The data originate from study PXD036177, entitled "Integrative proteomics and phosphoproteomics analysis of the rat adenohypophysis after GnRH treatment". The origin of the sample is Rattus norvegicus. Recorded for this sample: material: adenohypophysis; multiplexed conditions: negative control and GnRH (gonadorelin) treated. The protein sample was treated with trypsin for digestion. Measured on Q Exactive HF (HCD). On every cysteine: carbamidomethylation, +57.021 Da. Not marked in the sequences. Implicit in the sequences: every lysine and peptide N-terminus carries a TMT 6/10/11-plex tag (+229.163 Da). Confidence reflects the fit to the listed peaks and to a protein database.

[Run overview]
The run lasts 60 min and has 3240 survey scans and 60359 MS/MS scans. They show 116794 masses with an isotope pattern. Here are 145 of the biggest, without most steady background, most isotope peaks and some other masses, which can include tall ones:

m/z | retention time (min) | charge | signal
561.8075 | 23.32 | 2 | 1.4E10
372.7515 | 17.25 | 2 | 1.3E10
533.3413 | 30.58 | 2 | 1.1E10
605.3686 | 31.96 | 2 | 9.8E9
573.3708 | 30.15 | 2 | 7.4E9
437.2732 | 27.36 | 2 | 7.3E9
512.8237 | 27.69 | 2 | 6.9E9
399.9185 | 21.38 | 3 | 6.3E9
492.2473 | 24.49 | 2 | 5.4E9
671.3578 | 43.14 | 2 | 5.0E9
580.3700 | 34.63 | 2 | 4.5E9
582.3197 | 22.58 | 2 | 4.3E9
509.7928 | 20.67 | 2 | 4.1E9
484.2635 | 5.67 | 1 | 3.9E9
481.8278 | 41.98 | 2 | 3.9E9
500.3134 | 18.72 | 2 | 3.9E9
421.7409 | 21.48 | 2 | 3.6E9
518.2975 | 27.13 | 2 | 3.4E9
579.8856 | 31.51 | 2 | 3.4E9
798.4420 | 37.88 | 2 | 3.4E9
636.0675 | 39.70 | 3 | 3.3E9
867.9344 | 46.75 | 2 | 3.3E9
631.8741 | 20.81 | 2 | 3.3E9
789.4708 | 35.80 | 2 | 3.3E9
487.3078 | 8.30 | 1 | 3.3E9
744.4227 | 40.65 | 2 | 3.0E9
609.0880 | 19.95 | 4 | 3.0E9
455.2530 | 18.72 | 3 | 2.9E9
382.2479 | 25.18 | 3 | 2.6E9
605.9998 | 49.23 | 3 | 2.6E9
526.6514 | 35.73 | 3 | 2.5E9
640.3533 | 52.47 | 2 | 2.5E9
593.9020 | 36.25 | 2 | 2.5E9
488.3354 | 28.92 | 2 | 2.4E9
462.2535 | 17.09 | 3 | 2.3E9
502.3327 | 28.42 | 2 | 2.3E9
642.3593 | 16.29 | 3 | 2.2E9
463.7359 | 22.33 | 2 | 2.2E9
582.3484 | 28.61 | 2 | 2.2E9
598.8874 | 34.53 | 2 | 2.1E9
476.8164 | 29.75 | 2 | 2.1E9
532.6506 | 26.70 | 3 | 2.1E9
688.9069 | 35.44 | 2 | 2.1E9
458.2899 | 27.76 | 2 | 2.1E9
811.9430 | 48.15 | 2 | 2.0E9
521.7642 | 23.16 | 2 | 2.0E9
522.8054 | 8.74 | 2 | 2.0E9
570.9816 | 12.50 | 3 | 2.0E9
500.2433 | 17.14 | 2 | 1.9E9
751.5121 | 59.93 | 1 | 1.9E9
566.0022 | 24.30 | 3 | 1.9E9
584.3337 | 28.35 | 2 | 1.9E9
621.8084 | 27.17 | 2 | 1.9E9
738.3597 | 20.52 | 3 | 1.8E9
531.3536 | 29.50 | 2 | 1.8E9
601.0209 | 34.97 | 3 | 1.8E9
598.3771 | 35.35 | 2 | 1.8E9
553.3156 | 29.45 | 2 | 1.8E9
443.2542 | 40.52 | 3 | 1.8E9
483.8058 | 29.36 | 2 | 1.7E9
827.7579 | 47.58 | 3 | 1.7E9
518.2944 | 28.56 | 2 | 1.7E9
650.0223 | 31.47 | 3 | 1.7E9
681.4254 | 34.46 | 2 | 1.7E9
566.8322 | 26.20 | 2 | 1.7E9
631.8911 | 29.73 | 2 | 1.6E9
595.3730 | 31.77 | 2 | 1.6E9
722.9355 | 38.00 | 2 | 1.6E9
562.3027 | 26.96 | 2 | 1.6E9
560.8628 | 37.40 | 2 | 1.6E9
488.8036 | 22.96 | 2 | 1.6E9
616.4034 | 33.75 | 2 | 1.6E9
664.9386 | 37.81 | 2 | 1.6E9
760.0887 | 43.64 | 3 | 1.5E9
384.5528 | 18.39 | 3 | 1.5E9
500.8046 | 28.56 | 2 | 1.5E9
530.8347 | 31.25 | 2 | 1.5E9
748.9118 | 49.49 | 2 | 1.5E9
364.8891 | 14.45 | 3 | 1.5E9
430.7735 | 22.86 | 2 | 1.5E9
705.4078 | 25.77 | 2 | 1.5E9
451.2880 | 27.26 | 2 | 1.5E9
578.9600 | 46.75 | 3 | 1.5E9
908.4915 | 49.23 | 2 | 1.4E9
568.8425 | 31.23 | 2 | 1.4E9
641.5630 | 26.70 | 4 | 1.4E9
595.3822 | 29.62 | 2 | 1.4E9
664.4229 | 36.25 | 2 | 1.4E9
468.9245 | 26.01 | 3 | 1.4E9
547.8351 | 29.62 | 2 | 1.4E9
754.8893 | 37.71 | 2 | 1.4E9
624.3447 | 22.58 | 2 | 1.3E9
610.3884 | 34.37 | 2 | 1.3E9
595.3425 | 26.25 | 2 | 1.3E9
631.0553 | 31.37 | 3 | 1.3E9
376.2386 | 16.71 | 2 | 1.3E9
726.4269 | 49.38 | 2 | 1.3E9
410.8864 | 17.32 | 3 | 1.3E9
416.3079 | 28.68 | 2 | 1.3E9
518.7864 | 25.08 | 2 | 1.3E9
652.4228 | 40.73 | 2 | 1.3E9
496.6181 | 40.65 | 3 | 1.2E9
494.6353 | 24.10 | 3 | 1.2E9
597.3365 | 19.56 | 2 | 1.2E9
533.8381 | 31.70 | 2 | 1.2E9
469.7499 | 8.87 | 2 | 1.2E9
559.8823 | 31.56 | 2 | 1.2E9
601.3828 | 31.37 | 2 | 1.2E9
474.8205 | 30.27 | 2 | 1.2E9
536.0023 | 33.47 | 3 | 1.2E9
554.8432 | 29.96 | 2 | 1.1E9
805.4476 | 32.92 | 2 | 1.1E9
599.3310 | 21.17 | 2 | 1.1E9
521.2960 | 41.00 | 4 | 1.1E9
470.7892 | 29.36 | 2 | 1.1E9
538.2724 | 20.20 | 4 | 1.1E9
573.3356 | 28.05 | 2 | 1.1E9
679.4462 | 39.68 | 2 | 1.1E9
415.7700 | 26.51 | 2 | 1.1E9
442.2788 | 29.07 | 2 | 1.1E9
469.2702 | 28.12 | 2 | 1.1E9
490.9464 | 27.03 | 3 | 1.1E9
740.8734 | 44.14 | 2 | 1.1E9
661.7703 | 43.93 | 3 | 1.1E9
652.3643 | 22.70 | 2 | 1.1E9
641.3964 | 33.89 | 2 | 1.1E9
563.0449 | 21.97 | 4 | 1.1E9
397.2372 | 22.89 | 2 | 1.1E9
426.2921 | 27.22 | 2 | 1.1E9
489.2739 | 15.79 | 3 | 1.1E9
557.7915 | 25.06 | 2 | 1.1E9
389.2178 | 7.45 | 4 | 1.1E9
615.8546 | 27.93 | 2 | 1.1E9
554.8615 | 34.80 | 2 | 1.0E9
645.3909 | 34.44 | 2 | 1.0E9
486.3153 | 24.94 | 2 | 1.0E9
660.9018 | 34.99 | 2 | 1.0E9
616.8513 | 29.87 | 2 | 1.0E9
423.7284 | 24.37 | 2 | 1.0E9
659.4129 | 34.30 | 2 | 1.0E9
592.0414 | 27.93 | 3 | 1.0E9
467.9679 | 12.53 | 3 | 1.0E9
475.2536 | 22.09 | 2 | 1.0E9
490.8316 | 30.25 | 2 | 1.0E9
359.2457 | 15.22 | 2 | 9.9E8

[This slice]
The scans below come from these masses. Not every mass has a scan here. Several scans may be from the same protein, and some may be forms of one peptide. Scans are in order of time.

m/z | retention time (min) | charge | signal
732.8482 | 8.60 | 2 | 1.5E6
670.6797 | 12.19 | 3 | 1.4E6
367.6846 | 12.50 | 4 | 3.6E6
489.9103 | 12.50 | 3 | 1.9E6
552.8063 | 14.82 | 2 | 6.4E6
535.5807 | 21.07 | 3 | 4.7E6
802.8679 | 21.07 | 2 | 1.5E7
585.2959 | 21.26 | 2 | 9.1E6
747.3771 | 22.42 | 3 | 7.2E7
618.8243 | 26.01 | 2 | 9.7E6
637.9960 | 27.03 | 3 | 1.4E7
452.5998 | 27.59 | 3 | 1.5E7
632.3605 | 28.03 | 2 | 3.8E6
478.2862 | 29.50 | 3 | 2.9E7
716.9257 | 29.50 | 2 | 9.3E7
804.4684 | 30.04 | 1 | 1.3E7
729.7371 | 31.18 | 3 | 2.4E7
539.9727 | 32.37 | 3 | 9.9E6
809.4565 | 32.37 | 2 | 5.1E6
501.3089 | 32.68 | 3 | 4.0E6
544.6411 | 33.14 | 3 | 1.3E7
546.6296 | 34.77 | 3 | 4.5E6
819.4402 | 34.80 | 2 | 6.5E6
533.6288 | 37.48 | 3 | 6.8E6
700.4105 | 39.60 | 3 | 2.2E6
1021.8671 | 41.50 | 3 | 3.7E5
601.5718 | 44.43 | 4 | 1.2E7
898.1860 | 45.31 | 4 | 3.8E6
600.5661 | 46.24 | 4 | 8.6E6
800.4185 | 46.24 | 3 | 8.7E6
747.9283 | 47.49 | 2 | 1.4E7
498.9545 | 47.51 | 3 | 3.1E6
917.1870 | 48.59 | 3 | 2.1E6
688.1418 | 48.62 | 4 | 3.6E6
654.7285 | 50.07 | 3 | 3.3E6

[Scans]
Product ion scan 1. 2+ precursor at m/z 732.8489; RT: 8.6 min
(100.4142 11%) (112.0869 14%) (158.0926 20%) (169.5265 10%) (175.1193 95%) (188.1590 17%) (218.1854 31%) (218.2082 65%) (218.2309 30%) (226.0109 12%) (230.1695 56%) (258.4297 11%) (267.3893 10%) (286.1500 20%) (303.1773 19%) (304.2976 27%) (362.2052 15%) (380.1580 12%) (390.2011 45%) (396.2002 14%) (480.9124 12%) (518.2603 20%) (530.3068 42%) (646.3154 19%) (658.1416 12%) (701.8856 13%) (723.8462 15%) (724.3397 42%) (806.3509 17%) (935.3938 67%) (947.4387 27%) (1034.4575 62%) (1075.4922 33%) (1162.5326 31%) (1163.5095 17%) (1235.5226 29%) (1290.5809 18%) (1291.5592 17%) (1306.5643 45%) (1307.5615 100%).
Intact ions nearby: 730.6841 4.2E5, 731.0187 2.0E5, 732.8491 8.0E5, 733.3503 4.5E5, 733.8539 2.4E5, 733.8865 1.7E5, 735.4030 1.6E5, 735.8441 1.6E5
Peaks accounted for: 175.1193 y1 +R, 303.1773 y2 +Q, 530.3068 y4 +VQ, 947.4387 y7 +QCE, 1075.4922 y8 +Q, 390.2011 b1 +C, 518.2603 b2 +Q, 646.3154 b3 +Q, 806.3509 b4 +C, 935.3938 b5 +E, 1034.4575 b6 +V, 1162.5326 b7 +Q, 1290.5809 b8 +Q, 158.0926 y1-NH3, 286.1500 y2-NH3, 362.2052 a1, 723.8462 parent-H2O²⁺, 724.3397 parent-NH3²⁺, 112.0869 R-NH3 immonium, 230.1695 cleaved tag
Assignment: CQQCEVQQR, probability 99%
From: Sarcolemmal membrane-associated protein (Slmap, P0C219)

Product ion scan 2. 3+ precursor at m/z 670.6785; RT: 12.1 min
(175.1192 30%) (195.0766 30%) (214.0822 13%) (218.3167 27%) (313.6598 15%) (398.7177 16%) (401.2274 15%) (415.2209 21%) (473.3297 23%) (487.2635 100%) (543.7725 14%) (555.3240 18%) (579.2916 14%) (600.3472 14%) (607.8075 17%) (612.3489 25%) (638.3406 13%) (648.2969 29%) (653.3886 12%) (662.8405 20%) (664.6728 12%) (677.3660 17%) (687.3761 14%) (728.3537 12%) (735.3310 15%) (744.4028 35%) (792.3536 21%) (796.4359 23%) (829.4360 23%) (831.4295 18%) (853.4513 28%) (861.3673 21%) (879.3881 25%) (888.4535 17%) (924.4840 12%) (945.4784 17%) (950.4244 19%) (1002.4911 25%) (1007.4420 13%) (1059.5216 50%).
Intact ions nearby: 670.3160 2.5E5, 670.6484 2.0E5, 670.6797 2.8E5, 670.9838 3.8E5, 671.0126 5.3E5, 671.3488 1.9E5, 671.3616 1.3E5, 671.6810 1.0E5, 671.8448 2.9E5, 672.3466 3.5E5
Peaks accounted for: 175.1192 y1 +R, 555.3240 y5, 612.3489 y6 +G, 796.4359 y8 +P[+15.9949]A, 398.7177 y8²⁺, 853.4513 y9 +G, 924.4840 y10 +A, 829.4360 b6, 415.2209 b6²⁺, 543.7725 b9²⁺ +P[+15.9949]GS, 579.2916 b10²⁺ +A, 607.8075 b11²⁺ +G, 728.3537 b14²⁺ +P[+15.9949]AG, 664.6728 parent-H2O³⁺
Assignment: RGSP[+15.9949]GEP[+15.9949]GSAGP[+15.9949]AGPP[+15.9949]GLR, probability 35%
From: Collagen alpha-2(I) chain (Col1a2, P02466), if the peptide is right

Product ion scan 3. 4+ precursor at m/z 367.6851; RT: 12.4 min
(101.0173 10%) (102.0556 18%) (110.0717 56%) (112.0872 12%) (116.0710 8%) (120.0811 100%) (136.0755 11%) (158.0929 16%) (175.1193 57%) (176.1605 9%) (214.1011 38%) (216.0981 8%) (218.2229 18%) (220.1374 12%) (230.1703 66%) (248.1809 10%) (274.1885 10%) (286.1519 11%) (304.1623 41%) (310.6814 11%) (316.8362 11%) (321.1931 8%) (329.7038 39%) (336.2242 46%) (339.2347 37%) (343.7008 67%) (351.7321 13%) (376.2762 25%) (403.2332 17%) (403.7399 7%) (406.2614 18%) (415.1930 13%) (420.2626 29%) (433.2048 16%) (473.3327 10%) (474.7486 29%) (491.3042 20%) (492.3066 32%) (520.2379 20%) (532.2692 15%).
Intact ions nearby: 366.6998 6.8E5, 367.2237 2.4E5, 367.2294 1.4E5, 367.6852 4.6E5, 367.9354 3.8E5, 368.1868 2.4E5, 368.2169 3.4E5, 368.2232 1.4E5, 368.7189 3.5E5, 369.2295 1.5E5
Peaks accounted for: 175.1193 y1 +R, 304.1623 y2 +E, 433.2048 y3 +E, 520.2379 y4 +S, 343.7008 b3²⁺ +RYH, 474.7486 b5²⁺ +FD, 316.8362 b5³⁺, 158.0929 y1-NH3, 286.1519 y2-H2O, 415.1930 y3-H2O, 102.0556 E immonium, 110.0717 H immonium, 112.0872 R-NH3 immonium, 120.0811 F immonium, 136.0755 Y immonium, 230.1703 cleaved tag
Assignment: RYHFDSEER, probability 99%
From: Paternally-expressed gene 3 protein (Peg3, A0A8I5Y6D0)

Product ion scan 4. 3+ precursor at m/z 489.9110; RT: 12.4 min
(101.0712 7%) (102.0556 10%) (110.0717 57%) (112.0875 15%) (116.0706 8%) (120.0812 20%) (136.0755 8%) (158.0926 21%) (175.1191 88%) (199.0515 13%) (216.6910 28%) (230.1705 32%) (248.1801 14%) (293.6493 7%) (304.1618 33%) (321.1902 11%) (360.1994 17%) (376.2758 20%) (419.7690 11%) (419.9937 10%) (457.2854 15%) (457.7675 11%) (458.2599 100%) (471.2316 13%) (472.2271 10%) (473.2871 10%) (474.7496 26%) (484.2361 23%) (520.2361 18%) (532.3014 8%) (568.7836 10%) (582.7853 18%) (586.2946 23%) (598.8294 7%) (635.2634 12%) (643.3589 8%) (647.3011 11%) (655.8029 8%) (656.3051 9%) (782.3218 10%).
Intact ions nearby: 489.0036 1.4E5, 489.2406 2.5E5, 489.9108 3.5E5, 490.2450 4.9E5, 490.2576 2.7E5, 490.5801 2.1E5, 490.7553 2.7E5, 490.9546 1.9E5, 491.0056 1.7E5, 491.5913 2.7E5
The same neutral mass as scan 3, at another charge and at about the same time. Recurring here: that scan's b5²⁺, y1, y2 and y4.
Peaks accounted for: 175.1191 y1 +R, 304.1618 y2 +E, 520.2361 y4 +SE, 635.2634 y5 +D, 474.7496 b5²⁺, 582.7853 b7²⁺ +SE, 647.3011 b8²⁺ +E, 158.0926 y1-NH3, 484.2361 parent-NH3³⁺, 102.0556 E immonium, 110.0717 H immonium, 112.0875 R-NH3 immonium, 120.0812 F immonium, 136.0755 Y immonium, 230.1705 cleaved tag
Assignment: RYHFDSEER, probability 99%
From: Paternally-expressed gene 3 protein (Peg3, A0A8I5Y6D0)

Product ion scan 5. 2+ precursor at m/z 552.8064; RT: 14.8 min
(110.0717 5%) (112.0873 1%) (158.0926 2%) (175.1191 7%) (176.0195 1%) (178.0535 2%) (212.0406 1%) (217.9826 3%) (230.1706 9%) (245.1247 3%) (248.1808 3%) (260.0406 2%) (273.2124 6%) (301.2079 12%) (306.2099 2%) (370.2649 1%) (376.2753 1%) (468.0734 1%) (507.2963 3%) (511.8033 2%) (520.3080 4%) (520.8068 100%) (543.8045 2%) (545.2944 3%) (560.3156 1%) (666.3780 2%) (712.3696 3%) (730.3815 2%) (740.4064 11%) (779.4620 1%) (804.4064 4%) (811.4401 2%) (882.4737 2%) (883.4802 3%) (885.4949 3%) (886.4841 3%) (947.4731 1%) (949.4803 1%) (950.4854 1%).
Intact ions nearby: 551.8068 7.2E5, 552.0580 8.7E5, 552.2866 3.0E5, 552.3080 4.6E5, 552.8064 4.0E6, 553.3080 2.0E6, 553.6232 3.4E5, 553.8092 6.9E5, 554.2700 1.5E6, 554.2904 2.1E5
Peaks accounted for: 175.1191 y1 +R, 560.3156 y6, 804.4064 y8 +PM[+15.9949], 301.2079 b1 +A, 545.2944 b3 +PM[+15.9949], 730.3815 b6 +GAG, 158.0926 y1-NH3, 245.1247 y2-NH3, 740.4064 y8-CH4SO, 666.3780 b6-CH4SO, 712.3696 b6-H2O, 779.4620 b7-CH4SO, 273.2124 a1, 370.2649 a2, 520.8068 parent-CH4SO²⁺, 543.8045 parent-H2O²⁺, 112.0873 R-NH3 immonium, 230.1706 cleaved tag
Assignment: APM[+15.9949]GAGISR, probability 99%
From: Phosphoglucomutase 2 (Pgm2, F7FLB2)

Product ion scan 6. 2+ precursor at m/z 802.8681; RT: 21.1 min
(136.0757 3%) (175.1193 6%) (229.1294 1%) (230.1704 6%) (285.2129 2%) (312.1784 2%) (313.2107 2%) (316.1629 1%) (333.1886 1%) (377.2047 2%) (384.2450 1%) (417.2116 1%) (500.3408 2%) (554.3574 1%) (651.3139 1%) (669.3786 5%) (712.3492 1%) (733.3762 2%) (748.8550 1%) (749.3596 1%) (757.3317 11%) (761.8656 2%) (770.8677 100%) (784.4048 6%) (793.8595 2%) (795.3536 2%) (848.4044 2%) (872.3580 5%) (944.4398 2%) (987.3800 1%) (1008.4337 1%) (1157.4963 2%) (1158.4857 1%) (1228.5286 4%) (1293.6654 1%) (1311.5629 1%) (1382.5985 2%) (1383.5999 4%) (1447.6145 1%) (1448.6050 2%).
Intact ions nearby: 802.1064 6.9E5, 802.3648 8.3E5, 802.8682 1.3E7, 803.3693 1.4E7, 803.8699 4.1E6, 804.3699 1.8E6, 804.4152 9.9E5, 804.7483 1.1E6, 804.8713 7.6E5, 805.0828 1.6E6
Peaks accounted for: 175.1193 y1 +R, 333.1886 y3 +SA, 757.3317 y6 +CYT, 872.3580 y7 +D, 987.3800 y8 +D, 1157.4963 y10 +GI, 1228.5286 y11 +A, 377.2047 b1 +M[+15.9949], 733.3762 b5, 848.4044 b6 +D, 1008.4337 b7 +C, 229.1294 y2-NH3, 316.1629 y3-NH3, 417.2116 y4-NH3, 384.2450 b2-CH4SO, 669.3786 b5-CH4SO, 784.4048 b6-CH4SO, 944.4398 b7-CH4SO, 770.8677 parent-CH4SO²⁺, 793.8595 parent-H2O²⁺, 136.0757 Y immonium, 230.1704 cleaved tag
Assignment: M[+15.9949]AGIDDCYTSAR, probability 99%
From: Small ribosomal subunit protein uS5 (Rps2, P27952)

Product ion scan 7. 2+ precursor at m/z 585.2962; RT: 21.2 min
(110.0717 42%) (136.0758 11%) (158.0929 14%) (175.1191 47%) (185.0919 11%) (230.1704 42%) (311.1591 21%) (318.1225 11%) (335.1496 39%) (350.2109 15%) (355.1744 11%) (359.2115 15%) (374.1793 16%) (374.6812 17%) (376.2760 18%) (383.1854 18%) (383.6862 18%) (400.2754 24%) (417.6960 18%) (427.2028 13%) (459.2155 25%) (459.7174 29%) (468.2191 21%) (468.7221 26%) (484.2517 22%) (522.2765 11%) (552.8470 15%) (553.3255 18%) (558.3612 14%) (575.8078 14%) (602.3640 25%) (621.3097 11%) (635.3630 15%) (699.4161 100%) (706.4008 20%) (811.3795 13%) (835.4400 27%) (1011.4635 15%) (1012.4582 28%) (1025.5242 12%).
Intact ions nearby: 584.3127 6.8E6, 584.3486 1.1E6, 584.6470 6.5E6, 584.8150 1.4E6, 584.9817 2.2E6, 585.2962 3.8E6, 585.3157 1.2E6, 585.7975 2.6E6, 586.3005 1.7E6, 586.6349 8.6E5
Peaks accounted for: 175.1191 y1 +R, 335.1496 y2 +C, 811.3795 y6, 359.2115 b1 +E, 522.2765 b2 +Y, 635.3630 b3 +L, 706.4008 b4 +A, 835.4400 b5 +E, 158.0929 y1-NH3, 318.1225 y2-NH3, 136.0758 Y immonium, 230.1704 cleaved tag
Assignment: EYLAECR, probability 99%
From: Paternally-expressed gene 3 protein (Peg3, A0A8I5Y6D0)

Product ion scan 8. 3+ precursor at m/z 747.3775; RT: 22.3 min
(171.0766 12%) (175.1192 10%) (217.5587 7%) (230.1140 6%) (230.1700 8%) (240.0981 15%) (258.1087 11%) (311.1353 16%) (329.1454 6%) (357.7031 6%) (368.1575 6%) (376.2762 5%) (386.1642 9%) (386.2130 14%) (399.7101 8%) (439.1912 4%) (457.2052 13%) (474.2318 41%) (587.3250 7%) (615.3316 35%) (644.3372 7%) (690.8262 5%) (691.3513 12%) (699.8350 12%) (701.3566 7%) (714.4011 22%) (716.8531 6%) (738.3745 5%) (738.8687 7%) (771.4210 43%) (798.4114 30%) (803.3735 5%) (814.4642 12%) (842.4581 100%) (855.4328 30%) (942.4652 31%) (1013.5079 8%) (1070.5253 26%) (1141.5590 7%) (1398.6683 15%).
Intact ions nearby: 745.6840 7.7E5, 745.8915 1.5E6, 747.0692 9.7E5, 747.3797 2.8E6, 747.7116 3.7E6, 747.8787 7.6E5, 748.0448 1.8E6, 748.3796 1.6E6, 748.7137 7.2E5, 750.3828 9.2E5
Peaks accounted for: 175.1192 y1 +R, 474.2318 y4 +P[+15.9949]GE, 644.3372 y6 +GL, 701.3566 y7 +G, 798.4114 y8 +P, 399.7101 y8²⁺, 855.4328 y9 +G, 942.4652 y10 +S, 1013.5079 y11 +A, 1070.5253 y12 +G, 1141.5590 y13 +A, 1398.6683 y16 +P[+15.9949]GS, 699.8350 y16²⁺, 615.3316 b5, 714.4011 b6 +V, 771.4210 b7 +G, 842.4581 b8 +A, 457.2052 y4-NH3, 690.8262 y16-H2O²⁺, 814.4642 a8, 171.0766 int P[+15.9949]G, 240.0981 int EAG-H2O, 258.1087 int EAG, 329.1454 int EAGA, 230.1700 cleaved tag
Assignment: GEAGAVGAP[+15.9949]GSAGASGPGGLP[+15.9949]GER, probability 70%
From: Collagen alpha-2(I) chain (Col1a2, P02466), if the peptide is right

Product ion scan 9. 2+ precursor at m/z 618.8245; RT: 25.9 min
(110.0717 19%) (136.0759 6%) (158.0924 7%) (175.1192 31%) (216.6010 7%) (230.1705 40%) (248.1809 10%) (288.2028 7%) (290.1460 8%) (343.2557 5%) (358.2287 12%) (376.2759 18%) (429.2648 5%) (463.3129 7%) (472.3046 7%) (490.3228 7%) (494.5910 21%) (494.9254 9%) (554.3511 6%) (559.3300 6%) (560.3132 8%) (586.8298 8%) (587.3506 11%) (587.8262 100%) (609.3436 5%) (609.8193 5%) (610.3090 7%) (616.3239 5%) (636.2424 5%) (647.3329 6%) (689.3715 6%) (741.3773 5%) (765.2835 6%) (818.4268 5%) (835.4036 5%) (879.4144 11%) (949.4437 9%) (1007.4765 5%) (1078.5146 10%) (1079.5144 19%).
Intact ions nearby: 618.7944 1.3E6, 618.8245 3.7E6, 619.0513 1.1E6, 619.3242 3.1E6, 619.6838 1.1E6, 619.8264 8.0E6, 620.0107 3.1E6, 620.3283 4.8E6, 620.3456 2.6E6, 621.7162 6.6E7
Peaks accounted for: 175.1192 y1 +R, 288.2028 y2 +L, 879.4144 y8, 358.2287 b1 +Q, 429.2648 b2 +A, 560.3132 b3 +M, 647.3329 b4 +S, 835.4036 b6 +MG, 949.4437 b7 +N, 158.0924 y1-NH3, 609.8193 parent-H2O²⁺, 610.3090 parent-NH3²⁺, 230.1705 cleaved tag
Assignment: QAMSMGNLR, probability 99%
From: Paternally-expressed gene 3 protein (Peg3, A0A8I5Y6D0)

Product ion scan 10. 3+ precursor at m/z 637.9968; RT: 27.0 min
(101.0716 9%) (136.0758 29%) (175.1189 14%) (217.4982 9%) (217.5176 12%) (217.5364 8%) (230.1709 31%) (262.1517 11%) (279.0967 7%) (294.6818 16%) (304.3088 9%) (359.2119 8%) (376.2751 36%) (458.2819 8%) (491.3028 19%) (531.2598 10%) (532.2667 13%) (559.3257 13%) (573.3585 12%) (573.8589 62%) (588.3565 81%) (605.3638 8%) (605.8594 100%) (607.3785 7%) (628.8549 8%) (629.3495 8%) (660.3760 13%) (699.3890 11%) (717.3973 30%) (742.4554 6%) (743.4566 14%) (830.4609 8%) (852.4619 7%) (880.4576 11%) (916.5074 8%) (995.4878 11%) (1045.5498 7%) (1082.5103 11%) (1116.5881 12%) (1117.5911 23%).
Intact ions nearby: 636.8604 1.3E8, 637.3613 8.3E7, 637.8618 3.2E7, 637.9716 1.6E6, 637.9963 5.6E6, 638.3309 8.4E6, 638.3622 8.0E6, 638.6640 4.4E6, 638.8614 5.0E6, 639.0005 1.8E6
Peaks accounted for: 376.2751 y1 +K, 491.3028 y2 +D, 588.3565 y3 +P, 294.6818 y3²⁺, 830.4609 y5 +NQ, 458.2819 b2 +DL, 559.3257 b3 +T, 660.3760 b4 +T, 717.3973 b5 +G, 880.4576 b6 +Y, 995.4878 b7 +D, 1082.5103 b8 +S, 699.3890 b5-H2O, 852.4619 a6, 279.0967 int YD, 101.0716 Q immonium, 136.0758 Y immonium, 230.1709 cleaved tag
Assignment: DLTTGYDSNQPDK, probability 99%
From: Phosphoglucomutase 2 (Pgm2, F7FLB2)

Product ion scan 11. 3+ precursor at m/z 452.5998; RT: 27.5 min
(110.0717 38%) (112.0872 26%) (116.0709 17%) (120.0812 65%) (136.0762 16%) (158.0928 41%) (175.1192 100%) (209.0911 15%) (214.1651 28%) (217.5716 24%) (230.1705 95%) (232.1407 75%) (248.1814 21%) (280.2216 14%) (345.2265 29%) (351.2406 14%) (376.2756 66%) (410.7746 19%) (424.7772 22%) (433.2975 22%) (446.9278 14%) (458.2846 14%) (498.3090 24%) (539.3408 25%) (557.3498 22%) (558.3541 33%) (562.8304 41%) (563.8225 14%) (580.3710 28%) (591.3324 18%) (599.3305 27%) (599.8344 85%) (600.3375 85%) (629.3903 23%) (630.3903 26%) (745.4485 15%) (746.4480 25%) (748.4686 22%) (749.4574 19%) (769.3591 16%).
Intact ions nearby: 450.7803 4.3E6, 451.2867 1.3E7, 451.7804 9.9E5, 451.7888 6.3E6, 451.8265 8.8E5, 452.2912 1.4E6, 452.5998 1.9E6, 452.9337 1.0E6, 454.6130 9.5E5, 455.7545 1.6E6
Peaks accounted for: 175.1192 y1 +R, 232.1407 y2 +G, 769.3591 y6, 351.2406 b2²⁺ +KN, 424.7772 b3²⁺ +F, 498.3090 b4²⁺ +F, 562.8304 b5²⁺ +E, 158.0928 y1-NH3, 446.9278 parent-NH3³⁺, 112.0872 R-NH3 immonium, 120.0812 F immonium, 230.1705 cleaved tag
Assignment: KNFFEGR, probability 99%
From: Paternally-expressed gene 3 protein (Peg3, A0A8I5Y6D0)

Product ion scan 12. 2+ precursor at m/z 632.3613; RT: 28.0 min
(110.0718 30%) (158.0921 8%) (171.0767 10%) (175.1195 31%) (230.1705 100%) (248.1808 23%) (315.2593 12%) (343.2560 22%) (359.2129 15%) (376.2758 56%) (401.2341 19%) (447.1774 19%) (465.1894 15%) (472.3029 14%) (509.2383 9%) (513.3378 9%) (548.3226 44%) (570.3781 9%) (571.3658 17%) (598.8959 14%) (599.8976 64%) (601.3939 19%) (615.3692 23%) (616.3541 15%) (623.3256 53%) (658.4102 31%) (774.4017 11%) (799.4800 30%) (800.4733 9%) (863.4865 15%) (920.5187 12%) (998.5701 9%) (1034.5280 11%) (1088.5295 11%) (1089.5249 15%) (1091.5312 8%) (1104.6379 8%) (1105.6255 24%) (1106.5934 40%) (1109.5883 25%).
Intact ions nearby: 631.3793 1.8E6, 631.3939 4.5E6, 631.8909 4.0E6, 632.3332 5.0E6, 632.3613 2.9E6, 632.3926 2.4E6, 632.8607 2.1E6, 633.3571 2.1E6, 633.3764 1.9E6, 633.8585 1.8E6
Peaks accounted for: 376.2758 y1 +K, 863.4865 y5, 401.2341 b2 +GN, 774.4017 b5 +PFE, 230.1705 cleaved tag
Assignment: GNPFENK, probability 90%
From: Paternally-expressed gene 3 protein (Peg3, A0A8I5Y6D0)

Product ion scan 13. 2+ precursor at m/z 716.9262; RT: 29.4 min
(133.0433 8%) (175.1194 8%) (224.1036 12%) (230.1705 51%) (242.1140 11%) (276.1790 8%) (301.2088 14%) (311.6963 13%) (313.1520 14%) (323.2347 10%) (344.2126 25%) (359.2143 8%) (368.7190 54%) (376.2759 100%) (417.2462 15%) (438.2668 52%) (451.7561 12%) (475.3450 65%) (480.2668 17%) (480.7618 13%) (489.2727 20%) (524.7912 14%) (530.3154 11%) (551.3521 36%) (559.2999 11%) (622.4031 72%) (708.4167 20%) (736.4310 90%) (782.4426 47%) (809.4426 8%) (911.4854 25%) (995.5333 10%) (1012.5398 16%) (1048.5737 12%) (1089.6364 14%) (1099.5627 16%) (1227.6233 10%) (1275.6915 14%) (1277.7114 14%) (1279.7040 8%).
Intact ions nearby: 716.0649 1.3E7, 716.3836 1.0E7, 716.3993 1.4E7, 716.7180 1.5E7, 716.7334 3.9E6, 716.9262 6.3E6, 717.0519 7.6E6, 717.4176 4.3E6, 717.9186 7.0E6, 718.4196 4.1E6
Peaks accounted for: 376.2759 y1 +K, 475.3450 y2 +V, 1089.6364 y8, 344.2126 b1 +N, 708.4167 parent-NH3²⁺, 230.1705 cleaved tag
Assignment: NPLTSESVK, probability 90%
From: Phosphoglucomutase 2 (Pgm2, F7FLB2)
Probable second peptide in the scan: AHIANPSGASTECFVK, charge 3, m/z 716.38; its peaks: 438.2668 b2, 551.3521 b3, 736.4310 b5, 782.4426 y4, 911.4854 y5, 1012.5398 y6, 1048.5737 b9, 1099.5627 y7, 1227.6233 y9

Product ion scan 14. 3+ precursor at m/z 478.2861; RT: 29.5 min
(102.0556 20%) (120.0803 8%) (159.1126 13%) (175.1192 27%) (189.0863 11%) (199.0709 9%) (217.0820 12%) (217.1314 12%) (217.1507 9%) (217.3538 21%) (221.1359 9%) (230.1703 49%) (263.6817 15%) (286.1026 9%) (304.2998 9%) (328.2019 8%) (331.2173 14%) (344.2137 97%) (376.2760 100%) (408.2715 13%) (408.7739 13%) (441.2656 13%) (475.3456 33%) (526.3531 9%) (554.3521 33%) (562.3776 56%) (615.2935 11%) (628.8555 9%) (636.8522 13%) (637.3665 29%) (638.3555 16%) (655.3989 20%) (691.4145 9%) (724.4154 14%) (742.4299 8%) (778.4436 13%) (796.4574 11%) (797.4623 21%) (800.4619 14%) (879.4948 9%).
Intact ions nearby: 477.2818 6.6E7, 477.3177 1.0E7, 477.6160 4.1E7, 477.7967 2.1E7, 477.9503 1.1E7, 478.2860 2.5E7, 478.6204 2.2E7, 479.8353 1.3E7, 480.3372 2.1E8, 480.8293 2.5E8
Same neutral mass as scan 13, in a different charge state and at about the same time. Recurring here: that scan's b1, y1 and y2.
Peaks accounted for: 376.2760 y1 +K, 475.3456 y2 +V, 562.3776 y3 +S, 691.4145 y4 +E, 778.4436 y5 +S, 879.4948 y6 +T, 344.2137 b1 +N, 441.2656 b2 +P, 554.3521 b3 +L, 655.3989 b4 +T, 742.4299 b5 +S, 724.4154 b5-H2O, 526.3531 a3, 189.0863 int TS, 199.0709 int SE-H2O, 217.0820 int SE, 102.0556 E immonium, 230.1703 cleaved tag
Assignment: NPLTSESVK, probability 99%
From: Phosphoglucomutase 2 (Pgm2, F7FLB2)

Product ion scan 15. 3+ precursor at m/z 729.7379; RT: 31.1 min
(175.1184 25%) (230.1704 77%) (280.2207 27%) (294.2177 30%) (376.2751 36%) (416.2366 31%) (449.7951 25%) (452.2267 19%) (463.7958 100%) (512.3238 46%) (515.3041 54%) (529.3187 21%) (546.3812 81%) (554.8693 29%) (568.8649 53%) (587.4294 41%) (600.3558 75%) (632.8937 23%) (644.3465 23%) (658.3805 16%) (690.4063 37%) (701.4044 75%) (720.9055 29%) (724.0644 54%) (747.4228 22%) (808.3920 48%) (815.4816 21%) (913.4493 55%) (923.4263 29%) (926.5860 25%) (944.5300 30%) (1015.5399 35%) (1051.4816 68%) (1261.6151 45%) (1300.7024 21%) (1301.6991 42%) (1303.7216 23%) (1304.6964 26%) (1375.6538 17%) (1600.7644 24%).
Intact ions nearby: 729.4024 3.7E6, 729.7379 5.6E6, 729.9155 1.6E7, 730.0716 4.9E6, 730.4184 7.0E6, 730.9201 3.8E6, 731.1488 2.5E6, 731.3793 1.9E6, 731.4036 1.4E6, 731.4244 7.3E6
Peaks accounted for: 175.1184 y1 +R, 452.2267 y3 +NY, 808.3920 y6 +NLE, 923.4263 y7 +D, 1051.4816 y8 +Q, 1261.6151 y10 +PI, 1375.6538 y11 +N, 1600.7644 y13 +PQ, 587.4294 b1 +K, 294.2177 b1²⁺, 926.5860 b4 +PQN, 463.7958 b4²⁺, 512.3238 b5²⁺ +P, 568.8649 b6²⁺ +I, 632.8937 b7²⁺ +Q, 690.4063 b8²⁺ +D, 747.4228 b9²⁺ +N, 724.0644 parent-NH3³⁺, 230.1704 cleaved tag
Assignment: KPQNPIQDNLENYR, probability 99%
From: Paternally-expressed gene 3 protein (Peg3, A0A8I5Y6D0)
Probable second peptide in the scan: GIDEGPDGLK, charge 2, m/z 729.91; its peaks: 376.2751 y1, 515.3041 b3, 546.3812 y3, 644.3465 b4, 815.4816 y6, 913.4493 b7, 944.5300 y7

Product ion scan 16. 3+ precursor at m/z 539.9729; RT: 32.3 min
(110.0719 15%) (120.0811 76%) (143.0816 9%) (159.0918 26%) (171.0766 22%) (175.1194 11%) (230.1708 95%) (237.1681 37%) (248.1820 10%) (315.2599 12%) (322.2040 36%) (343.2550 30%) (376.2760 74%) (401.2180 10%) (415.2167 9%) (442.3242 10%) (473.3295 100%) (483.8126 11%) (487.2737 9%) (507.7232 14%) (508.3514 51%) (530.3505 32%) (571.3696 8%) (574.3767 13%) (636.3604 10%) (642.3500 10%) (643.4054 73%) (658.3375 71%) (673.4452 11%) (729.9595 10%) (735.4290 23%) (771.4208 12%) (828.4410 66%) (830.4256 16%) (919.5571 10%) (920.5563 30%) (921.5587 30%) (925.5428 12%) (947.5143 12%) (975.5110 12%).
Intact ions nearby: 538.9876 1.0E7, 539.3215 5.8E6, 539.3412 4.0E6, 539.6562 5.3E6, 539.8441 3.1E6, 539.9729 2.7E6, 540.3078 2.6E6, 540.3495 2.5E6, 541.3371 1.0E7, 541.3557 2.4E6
Peaks accounted for: 376.2760 y1 +K, 473.3295 y2 +P, 237.1681 y2²⁺, 530.3505 y3 +G, 322.2040 y4²⁺ +P[+15.9949], 487.2737 b3 +GEA, 658.3375 b5 +GN, 771.4208 b6 +I, 828.4410 b7 +G, 975.5110 b8 +F, 947.5143 a8, 143.0816 int P[+15.9949]G-CO, 171.0766 int P[+15.9949]G, 120.0811 F immonium, 230.1708 cleaved tag
Assignment: GEAGNIGFP[+15.9949]GPK, probability 90%
From: Collagen alpha-2(I) chain (Col1a2, P02466)

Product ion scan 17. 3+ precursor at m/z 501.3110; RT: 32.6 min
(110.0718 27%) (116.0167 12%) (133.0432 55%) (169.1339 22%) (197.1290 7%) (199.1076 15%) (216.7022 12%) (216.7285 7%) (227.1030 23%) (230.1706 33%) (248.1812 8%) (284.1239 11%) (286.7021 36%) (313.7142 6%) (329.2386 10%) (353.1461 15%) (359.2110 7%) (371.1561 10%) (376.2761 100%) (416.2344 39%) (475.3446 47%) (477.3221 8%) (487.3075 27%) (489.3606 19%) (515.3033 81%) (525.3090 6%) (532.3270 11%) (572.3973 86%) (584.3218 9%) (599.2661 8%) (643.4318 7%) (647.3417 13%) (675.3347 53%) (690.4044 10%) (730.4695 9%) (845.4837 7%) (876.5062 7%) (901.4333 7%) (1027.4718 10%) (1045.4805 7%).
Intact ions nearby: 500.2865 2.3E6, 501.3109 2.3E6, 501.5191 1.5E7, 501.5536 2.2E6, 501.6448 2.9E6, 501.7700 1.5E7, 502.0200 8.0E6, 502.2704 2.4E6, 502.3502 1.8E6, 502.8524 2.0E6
Peaks accounted for: 376.2761 y1 +K, 489.3606 y2 +L, 313.7142 y3²⁺ +H, 329.2386 b1 +V, 690.4044 b4 +PYT, 876.5062 b6 +VS, 110.0718 H immonium, 230.1706 cleaved tag
Assignment: VPYTVSHLK, probability 99%
From: Phosphoglucomutase 2 (Pgm2, F7FLB2)

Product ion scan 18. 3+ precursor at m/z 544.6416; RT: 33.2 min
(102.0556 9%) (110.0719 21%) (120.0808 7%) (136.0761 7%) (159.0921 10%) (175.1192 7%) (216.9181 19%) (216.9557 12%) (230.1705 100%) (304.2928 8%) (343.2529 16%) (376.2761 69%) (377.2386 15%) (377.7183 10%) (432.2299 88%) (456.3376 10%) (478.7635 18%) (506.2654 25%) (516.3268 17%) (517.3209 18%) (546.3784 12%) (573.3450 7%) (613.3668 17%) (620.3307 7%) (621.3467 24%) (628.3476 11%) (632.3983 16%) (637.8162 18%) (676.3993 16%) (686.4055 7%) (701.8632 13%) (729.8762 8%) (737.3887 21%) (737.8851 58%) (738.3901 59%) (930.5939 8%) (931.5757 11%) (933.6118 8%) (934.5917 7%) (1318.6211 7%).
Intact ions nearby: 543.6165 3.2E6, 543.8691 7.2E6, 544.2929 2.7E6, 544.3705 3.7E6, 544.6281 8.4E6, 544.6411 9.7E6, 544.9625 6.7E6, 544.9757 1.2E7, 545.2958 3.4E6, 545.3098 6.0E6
Peaks accounted for: 376.2761 y1 +K, 676.3993 y3 +NW, 628.3476 y8²⁺, 377.2386 b1 +F, 478.7635 b6²⁺, 613.3668 b3-NH3, 120.0808 F immonium, 159.0921 W immonium, 230.1705 cleaved tag
Assignment: FPRPNDNWK, probability 90%
From: Paternally-expressed gene 3 protein (Peg3, A0A8I5Y6D0)

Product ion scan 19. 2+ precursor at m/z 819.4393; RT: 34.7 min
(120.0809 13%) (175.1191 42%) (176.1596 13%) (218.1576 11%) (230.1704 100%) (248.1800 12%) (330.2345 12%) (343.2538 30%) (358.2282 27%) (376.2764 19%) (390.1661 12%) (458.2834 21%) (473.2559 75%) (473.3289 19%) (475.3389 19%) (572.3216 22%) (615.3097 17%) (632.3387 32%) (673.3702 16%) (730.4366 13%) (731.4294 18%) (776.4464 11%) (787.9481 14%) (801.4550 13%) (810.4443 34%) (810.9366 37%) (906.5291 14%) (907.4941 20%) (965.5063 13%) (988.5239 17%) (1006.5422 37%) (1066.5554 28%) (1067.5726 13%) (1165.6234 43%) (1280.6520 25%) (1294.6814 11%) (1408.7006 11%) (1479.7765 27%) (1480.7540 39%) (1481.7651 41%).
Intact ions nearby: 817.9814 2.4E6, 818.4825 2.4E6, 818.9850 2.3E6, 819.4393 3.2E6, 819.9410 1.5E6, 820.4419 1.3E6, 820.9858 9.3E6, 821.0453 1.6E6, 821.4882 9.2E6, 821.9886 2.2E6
Peaks accounted for: 175.1191 y1 +R, 632.3387 y6, 965.5063 y9 +FSV, 1066.5554 y10 +T, 1165.6234 y11 +V, 1280.6520 y12 +D, 358.2282 b1 +Q, 473.2559 b2 +D, 572.3216 b3 +V, 673.3702 b4 +T, 1006.5422 b7 +FSV, 615.3097 y6-NH3, 988.5239 b7-H2O, 330.2345 a1, 120.0809 F immonium, 230.1704 cleaved tag
Assignment: QDVTFSVPSSSVR, probability 99%
From: Paternally-expressed gene 3 protein (Peg3, A0A8I5Y6D0)

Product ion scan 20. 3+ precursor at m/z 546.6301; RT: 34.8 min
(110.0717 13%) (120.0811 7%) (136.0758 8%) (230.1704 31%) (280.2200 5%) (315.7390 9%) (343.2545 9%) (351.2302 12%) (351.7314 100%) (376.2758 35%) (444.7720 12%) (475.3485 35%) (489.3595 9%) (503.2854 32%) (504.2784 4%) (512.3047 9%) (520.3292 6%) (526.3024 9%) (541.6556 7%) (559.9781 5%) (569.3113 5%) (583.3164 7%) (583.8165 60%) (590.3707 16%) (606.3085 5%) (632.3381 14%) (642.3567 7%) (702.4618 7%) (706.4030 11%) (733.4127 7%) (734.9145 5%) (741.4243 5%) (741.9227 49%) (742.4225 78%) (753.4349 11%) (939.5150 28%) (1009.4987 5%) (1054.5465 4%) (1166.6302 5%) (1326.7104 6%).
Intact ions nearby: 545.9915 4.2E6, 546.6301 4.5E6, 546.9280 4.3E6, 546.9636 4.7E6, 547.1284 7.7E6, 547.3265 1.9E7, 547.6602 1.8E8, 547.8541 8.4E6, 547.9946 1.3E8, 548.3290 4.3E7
Peaks accounted for: 632.3381 y6, 583.3164 y11²⁺, 120.0811 F immonium, 230.1704 cleaved tag
Assignment: QDVTFSVPSSSVR, probability 60%; else MSSGLWNQEK, probability 5%
The evidence is split between these peptides.
From: Paternally-expressed gene 3 protein (Peg3, A0A8I5Y6D0), if the peptide is right

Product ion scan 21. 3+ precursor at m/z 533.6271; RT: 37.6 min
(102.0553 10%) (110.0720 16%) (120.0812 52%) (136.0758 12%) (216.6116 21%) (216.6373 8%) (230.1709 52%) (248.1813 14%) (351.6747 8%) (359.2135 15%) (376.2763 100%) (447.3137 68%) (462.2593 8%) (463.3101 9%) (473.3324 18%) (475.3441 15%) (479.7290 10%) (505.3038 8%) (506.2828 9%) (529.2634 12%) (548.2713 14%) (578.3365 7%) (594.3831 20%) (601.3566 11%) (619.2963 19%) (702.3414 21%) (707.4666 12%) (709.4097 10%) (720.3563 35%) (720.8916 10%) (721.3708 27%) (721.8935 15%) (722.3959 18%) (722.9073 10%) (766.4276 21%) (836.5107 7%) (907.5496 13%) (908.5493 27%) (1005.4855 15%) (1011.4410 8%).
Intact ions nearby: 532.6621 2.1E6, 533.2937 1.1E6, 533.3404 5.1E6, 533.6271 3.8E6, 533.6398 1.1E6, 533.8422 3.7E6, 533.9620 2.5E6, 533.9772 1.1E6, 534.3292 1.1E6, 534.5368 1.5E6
Peaks accounted for: 376.2763 y1 +K, 447.3137 y2 +A, 594.3831 y3 +F, 709.4097 y4 +N[+0.9840], 766.4276 y5 +G, 548.2713 b3 +GCT, 720.3563 b5 +AT, 1005.4855 b8 +LGN[+0.9840], 702.3414 b5-H2O, 120.0812 F immonium, 230.1709 cleaved tag
Assignment: GCTATLGN[+0.9840]FAK, probability 99%
From: Small ribosomal subunit protein uS5 (Rps2, P27952)

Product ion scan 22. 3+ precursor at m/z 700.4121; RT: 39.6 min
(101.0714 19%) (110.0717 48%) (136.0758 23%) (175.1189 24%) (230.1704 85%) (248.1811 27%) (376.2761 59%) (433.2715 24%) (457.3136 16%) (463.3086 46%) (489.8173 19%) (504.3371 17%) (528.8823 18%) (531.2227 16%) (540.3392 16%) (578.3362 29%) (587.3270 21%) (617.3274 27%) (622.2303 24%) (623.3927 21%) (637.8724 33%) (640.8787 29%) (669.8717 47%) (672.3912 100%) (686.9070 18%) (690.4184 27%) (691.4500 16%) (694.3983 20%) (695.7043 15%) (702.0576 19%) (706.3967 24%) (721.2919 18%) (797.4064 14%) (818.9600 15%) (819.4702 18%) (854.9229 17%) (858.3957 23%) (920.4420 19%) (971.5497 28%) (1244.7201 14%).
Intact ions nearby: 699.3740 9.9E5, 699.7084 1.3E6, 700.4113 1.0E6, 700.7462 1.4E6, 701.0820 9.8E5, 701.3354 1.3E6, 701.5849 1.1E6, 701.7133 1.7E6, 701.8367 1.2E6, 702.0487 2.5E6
Peaks accounted for: 376.2761 y1 +K, 463.3086 y2 +S, 578.3362 y3 +D, 706.3967 y4 +Q, 819.4702 y5 +L, 433.2715 b3²⁺ +KFM, 489.8173 b4²⁺ +I, 540.3392 b5²⁺ +T, 640.8787 b8²⁺ +GGS, 818.9600 b11²⁺ +LQD, 694.3983 parent-H2O³⁺, 101.0714 Q immonium, 230.1704 cleaved tag
Assignment: KFMITGGSLQDSK, probability 99%
From: Deoxyribonuclease TATDN1 (Tatdn1, A0A8I6AHP3)

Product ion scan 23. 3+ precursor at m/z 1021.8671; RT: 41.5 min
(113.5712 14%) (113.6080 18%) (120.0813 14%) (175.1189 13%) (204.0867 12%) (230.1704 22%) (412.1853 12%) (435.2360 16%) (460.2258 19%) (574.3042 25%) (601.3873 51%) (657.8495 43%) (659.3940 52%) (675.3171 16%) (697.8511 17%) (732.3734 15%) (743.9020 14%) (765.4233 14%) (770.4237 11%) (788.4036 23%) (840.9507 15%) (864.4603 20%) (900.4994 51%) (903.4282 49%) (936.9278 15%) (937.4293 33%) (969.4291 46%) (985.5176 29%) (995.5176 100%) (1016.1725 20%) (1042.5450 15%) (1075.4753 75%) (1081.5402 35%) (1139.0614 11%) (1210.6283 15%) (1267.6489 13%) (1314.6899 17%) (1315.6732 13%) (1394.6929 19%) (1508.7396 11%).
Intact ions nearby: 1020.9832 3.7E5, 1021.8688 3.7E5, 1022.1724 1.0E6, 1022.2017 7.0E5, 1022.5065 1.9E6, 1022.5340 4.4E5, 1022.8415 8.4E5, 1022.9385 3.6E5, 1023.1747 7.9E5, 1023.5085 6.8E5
Peaks accounted for: 659.3940 y4, 900.4994 y7 +P[+15.9949]GA, 1314.6899 y11, 657.8495 y11²⁺, 732.3734 b6, 985.5176 b9 +GPV, 1042.5450 b10 +G, 1210.6283 b12 +PA, 1267.6489 b13 +G, 770.4237 y6-NH3, 412.1853 int P[+15.9949]GAP[+15.9949]G, 120.0813 F immonium, 230.1704 cleaved tag
Assignment: GSDGSVGPVGPAGPIGSAGPP[+15.9949]GFP[+15.9949]GAP[+15.9949]GP[+15.9949]K, probability 35%
From: Collagen alpha-2(I) chain (Col1a2, P02466), if the peptide is right

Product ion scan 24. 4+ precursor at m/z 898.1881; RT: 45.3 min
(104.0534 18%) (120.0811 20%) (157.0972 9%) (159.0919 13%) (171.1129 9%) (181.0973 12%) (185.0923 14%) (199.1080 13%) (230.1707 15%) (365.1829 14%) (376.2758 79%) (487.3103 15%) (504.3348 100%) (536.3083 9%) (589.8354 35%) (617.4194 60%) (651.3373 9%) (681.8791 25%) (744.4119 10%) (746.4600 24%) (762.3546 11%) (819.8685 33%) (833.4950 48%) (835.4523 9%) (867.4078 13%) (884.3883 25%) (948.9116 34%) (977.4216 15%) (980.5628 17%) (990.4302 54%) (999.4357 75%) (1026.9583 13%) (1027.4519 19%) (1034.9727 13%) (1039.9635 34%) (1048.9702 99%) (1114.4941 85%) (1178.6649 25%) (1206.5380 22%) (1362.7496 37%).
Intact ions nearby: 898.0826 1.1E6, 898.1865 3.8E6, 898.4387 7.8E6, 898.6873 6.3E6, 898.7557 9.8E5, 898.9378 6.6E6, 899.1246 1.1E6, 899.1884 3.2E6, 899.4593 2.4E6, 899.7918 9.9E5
Peaks accounted for: 376.2758 y1 +K, 504.3348 y2 +Q, 617.4194 y3 +L, 746.4600 y4 +E, 833.4950 y5 +S, 980.5628 y6 +F, 1178.6649 y8 +PT, 589.8354 y8²⁺, 1362.7496 y10 +PS, 681.8791 y10²⁺, 762.3546 b10²⁺, 819.8685 b11²⁺ +D, 884.3883 b12²⁺ +E, 948.9116 b13²⁺ +E, 999.4357 b14²⁺ +T, 1048.9702 b15²⁺ +V, 1114.4941 b16²⁺ +M, 1206.5380 b18²⁺ +PS, 487.3103 y2-NH3, 990.4302 b14-H2O²⁺, 1039.9635 b15-H2O²⁺, 157.0972 int PS-CO, 171.1129 int PT-CO, 181.0973 int PT-H2O, 185.0923 int PS, 199.1080 int PT, 104.0534 M immonium, 120.0811 F immonium, 230.1707 cleaved tag
Assignment: EYLAECRDQEDEETVMPSPTFSELQK, probability 99%
From: Paternally-expressed gene 3 protein (Peg3, A0A8I5Y6D0)

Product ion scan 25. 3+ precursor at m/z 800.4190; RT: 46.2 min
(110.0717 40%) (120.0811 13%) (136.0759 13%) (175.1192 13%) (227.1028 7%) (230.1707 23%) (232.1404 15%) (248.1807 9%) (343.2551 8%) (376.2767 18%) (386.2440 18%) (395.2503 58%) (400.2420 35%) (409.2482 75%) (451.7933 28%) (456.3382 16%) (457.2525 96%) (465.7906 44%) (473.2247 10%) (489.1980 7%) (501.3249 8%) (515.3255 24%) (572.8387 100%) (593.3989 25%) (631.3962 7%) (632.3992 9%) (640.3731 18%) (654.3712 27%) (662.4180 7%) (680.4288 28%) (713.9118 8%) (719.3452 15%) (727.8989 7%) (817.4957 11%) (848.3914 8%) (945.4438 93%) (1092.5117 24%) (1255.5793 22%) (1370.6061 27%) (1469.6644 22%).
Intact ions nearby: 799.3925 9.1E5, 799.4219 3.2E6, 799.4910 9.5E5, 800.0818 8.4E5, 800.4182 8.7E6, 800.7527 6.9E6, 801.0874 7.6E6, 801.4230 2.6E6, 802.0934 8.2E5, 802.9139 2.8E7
Peaks accounted for: 175.1192 y1 +R, 457.2525 y4 +GPQ, 719.3452 y6 +FD, 848.3914 y7 +E, 945.4438 y8 +P, 473.2247 y8²⁺, 1092.5117 y9 +F, 1255.5793 y10 +Y, 1370.6061 y11 +D, 1469.6644 y12 +V, 343.2551 b1 +I, 456.3382 b2 +L, 593.3989 b3 +H, 680.4288 b4 +S, 817.4957 b5 +H, 409.2482 b5²⁺, 465.7906 b6²⁺ +L, 515.3255 b7²⁺ +V, 572.8387 b8²⁺ +D, 654.3712 b9²⁺ +Y, 727.8989 b10²⁺ +F, 662.4180 b4-H2O, 400.2420 b5-H2O²⁺, 227.1028 int PE, 489.1980 int PEFD, 110.0717 H immonium, 120.0811 F immonium, 136.0759 Y immonium, 230.1707 cleaved tag
Assignment: ILHSHLVDYFPEFDGPQR, probability 99%
From: Guanine nucleotide-binding protein subunit alpha-11 (Gna11, Q9JID2)

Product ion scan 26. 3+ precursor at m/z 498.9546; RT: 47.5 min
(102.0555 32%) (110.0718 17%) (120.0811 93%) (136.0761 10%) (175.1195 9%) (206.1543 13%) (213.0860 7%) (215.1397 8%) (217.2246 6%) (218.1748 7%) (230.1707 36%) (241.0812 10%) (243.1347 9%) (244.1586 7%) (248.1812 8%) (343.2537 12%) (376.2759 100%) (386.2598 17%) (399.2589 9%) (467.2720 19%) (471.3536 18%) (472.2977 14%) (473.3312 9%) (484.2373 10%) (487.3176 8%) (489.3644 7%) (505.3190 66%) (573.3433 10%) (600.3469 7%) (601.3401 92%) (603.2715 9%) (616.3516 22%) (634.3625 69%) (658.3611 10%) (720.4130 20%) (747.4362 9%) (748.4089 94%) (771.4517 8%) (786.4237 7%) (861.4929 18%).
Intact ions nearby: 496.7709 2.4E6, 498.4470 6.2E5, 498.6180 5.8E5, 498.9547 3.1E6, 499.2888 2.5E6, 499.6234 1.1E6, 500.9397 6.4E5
Peaks accounted for: 376.2759 y1 +K, 505.3190 y2 +E, 634.3625 y3 +E, 343.2537 b1 +I, 472.2977 b2 +E, 601.3401 b3 +E, 748.4089 b4 +F, 861.4929 b5 +L, 244.1586 y2-H2O²⁺, 616.3516 y3-H2O, 573.3433 a3, 720.4130 a4, 215.1397 int LE-CO, 243.1347 int LE, 102.0555 E immonium, 120.0811 F immonium, 230.1707 cleaved tag
Assignment: IEEFLEEK, probability 99%
From: Chloride intracellular channel protein 6 (Clic6, Q811Q2)

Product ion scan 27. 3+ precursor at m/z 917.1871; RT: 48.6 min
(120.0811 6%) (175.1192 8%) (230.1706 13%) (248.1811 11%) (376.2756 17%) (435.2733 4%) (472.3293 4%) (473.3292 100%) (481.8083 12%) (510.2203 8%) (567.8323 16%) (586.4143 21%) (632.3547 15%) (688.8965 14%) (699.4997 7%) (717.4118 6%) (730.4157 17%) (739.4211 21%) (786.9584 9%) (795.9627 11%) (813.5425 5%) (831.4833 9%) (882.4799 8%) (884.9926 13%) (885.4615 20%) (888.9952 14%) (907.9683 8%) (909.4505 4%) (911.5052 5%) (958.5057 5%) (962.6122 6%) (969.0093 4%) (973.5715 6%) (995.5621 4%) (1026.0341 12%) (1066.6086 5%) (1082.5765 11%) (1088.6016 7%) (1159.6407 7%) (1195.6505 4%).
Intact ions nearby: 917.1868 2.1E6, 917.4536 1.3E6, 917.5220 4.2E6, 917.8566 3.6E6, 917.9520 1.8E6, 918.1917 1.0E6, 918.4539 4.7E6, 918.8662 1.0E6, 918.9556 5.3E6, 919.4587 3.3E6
Peaks accounted for: 376.2756 y1 +K, 473.3292 y2 +P, 586.4143 y3 +L, 699.4997 y4 +L, 813.5425 y5 +N, 973.5715 y6 +C, 1088.6016 y7 +D, 1159.6407 y8 +A, 962.6122 b4, 481.8083 b4²⁺, 567.8323 b6²⁺ +GD, 632.3547 b7²⁺ +E, 688.8965 b8²⁺ +L, 739.4211 b9²⁺ +T, 795.9627 b10²⁺ +L, 831.4833 b11²⁺ +A, 888.9952 b12²⁺ +D, 969.0093 b13²⁺ +C, 1026.0341 b14²⁺ +N, 1082.5765 b15²⁺ +L, 730.4157 b9-H2O²⁺, 786.9584 b10-H2O²⁺, 911.5052 parent-NH3³⁺, 120.0811 F immonium, 230.1706 cleaved tag
Assignment: KFLDGDELTLADCNLLPK, probability 99%
From: Chloride intracellular channel protein 6 (Clic6, Q811Q2) (or a close relative)

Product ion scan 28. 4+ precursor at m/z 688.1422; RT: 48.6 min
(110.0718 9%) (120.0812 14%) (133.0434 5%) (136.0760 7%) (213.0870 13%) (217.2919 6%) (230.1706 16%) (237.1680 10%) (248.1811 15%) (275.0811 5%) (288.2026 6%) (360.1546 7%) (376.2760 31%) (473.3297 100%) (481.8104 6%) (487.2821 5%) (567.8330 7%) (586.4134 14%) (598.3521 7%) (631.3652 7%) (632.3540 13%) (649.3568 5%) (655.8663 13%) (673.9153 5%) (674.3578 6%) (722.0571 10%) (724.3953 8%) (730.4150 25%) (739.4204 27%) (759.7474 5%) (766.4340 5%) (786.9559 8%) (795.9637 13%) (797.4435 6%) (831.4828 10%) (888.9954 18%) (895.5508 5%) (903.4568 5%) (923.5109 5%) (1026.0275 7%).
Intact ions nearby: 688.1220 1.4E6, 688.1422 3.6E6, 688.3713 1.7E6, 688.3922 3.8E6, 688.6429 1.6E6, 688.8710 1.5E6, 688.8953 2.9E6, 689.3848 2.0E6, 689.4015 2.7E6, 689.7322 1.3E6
Same neutral mass as scan 27, at another charge and at about the same time. The peaks in common include that scan's b9²⁺, b10²⁺, b11²⁺, b12²⁺, b14²⁺, y1, y2 and y3.
Peaks accounted for: 376.2760 y1 +K, 473.3297 y2 +P, 237.1680 y2²⁺, 586.4134 y3 +L, 481.8104 b4²⁺, 567.8330 b6²⁺ +GD, 632.3540 b7²⁺ +E, 739.4204 b9²⁺ +LT, 795.9637 b10²⁺ +L, 831.4828 b11²⁺ +A, 888.9954 b12²⁺ +D, 1026.0275 b14²⁺ +CN, 730.4150 b9-H2O²⁺, 786.9559 b10-H2O²⁺, 275.0811 int CN, 120.0812 F immonium, 133.0434 C(cam) immonium, 230.1706 cleaved tag
Assignment: KFLDGDELTLADCNLLPK, probability 99%
From: Chloride intracellular channel protein 6 (Clic6, Q811Q2) (or a close relative)

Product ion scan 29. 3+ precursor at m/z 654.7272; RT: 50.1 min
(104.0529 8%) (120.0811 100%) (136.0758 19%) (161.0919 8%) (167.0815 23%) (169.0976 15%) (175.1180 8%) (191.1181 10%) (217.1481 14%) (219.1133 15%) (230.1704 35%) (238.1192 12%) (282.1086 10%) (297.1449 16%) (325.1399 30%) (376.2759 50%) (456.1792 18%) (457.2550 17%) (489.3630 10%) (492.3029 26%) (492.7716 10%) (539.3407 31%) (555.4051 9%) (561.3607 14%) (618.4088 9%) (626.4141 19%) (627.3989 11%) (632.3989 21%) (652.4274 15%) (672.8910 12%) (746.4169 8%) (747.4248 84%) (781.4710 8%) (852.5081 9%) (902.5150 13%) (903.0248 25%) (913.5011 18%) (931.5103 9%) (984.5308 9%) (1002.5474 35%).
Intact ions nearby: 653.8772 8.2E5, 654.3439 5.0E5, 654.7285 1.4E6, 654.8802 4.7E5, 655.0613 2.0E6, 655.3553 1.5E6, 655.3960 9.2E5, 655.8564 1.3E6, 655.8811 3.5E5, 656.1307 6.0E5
Peaks accounted for: 376.2759 y1 +K, 489.3630 y2 +L, 618.4088 y3 +E, 627.3989 b4, 230.1704 cleaved tag
Assignment: GLQVAPVLLSDELK plus a sodium ion in place of a proton (+21.982 Da), site not determined, probability 35%
From: Diphosphomevalonate decarboxylase (Mvd, Q62967), if the peptide is right

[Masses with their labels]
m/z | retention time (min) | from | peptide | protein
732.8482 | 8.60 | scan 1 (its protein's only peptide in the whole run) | CQQCEVQQR | Slmap (rests on one peptide)
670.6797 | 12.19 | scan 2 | RGSP[+15.9949]GEP[+15.9949]GSAGP[+15.9949]AGPP[+15.9949]GLR (only a guess) | Col1a2, if the peptide is right
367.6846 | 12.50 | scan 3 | RYHFDSEER | Peg3
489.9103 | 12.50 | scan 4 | RYHFDSEER | Peg3
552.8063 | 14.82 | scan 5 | APM[+15.9949]GAGISR | Pgm2
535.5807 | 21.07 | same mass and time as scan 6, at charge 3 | M[+15.9949]AGIDDCYTSAR | Rps2
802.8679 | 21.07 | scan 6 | M[+15.9949]AGIDDCYTSAR | Rps2
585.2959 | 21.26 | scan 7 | EYLAECR | Peg3
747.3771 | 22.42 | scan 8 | GEAGAVGAP[+15.9949]GSAGASGPGGLP[+15.9949]GER (uncertain) | Col1a2, if the peptide is right
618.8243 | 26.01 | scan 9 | QAMSMGNLR | Peg3
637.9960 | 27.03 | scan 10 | DLTTGYDSNQPDK | Pgm2
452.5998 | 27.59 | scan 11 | KNFFEGR | Peg3
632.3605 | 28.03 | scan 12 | GNPFENK | Peg3
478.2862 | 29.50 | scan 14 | NPLTSESVK | Pgm2
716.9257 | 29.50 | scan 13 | NPLTSESVK | Pgm2
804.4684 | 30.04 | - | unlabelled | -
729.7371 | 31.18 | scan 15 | KPQNPIQDNLENYR | Peg3
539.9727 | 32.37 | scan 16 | GEAGNIGFP[+15.9949]GPK | Col1a2
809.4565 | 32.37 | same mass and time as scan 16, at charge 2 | GEAGNIGFP[+15.9949]GPK | Col1a2
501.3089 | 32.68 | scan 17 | VPYTVSHLK | Pgm2
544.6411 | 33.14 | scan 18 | FPRPNDNWK | Peg3
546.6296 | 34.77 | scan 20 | QDVTFSVPSSSVR (uncertain) | Peg3, if the peptide is right
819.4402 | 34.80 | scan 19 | QDVTFSVPSSSVR | Peg3
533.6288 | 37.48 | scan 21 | GCTATLGN[+0.9840]FAK | Rps2
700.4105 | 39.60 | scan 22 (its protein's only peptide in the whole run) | KFMITGGSLQDSK | Tatdn1 (rests on one peptide)
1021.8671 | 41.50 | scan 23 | GSDGSVGPVGPAGPIGSAGPP[+15.9949]GFP[+15.9949]GAP[+15.9949]GP[+15.9949]K (only a guess) | Col1a2, if the peptide is right
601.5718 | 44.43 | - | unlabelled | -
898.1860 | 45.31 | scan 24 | EYLAECRDQEDEETVMPSPTFSELQK | Peg3
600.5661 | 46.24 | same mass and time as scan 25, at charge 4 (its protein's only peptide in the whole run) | ILHSHLVDYFPEFDGPQR | Gna11 (rests on one peptide)
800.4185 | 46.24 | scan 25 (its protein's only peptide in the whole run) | ILHSHLVDYFPEFDGPQR | Gna11 (rests on one peptide)
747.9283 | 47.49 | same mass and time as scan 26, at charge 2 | IEEFLEEK | Clic6
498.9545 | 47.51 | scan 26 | IEEFLEEK | Clic6
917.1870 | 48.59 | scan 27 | KFLDGDELTLADCNLLPK | Clic6 (or a close relative)
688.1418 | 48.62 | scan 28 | KFLDGDELTLADCNLLPK | Clic6 (or a close relative)
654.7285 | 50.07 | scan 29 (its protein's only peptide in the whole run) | GLQVAPVLLSDELK with a sodium ion in place of a proton (+21.982 Da); the site is not settled (only a guess) | Mvd, if the peptide is right (rests on one peptide)

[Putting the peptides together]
- Scans 3, 4, 7, 9, 11, 12, 15, 18, 19 and 24: 9 peptides of Paternally-expressed gene 3 protein (Peg3, A0A8I5Y6D0). These scans cover residues 195-208, 299-307, 350-358, 381-389, 484-509, 630-636, 687-693 and 882-894 of its 1660 residues. Scan 20 may belong here too.
- Scans 5, 10, 13, 14 and 17: 4 peptides of Phosphoglucomutase 2 (Pgm2, F7FLB2). These scans cover residues 59-67, 95-103, 178-186 and 551-563 of its 643 residues.
- Scans 6 and 21: 2 peptides of Small ribosomal subunit protein uS5 (Rps2, P27952). These scans cover residues 216-238 of its 293 residues.
- Scans 26, 27 and 28: 2 peptides of Chloride intracellular channel protein 6 (Clic6, Q811Q2). These scans cover residues 451-458 and 537-554 of its 612 residues. 1 of the peptides could also come from a close relative.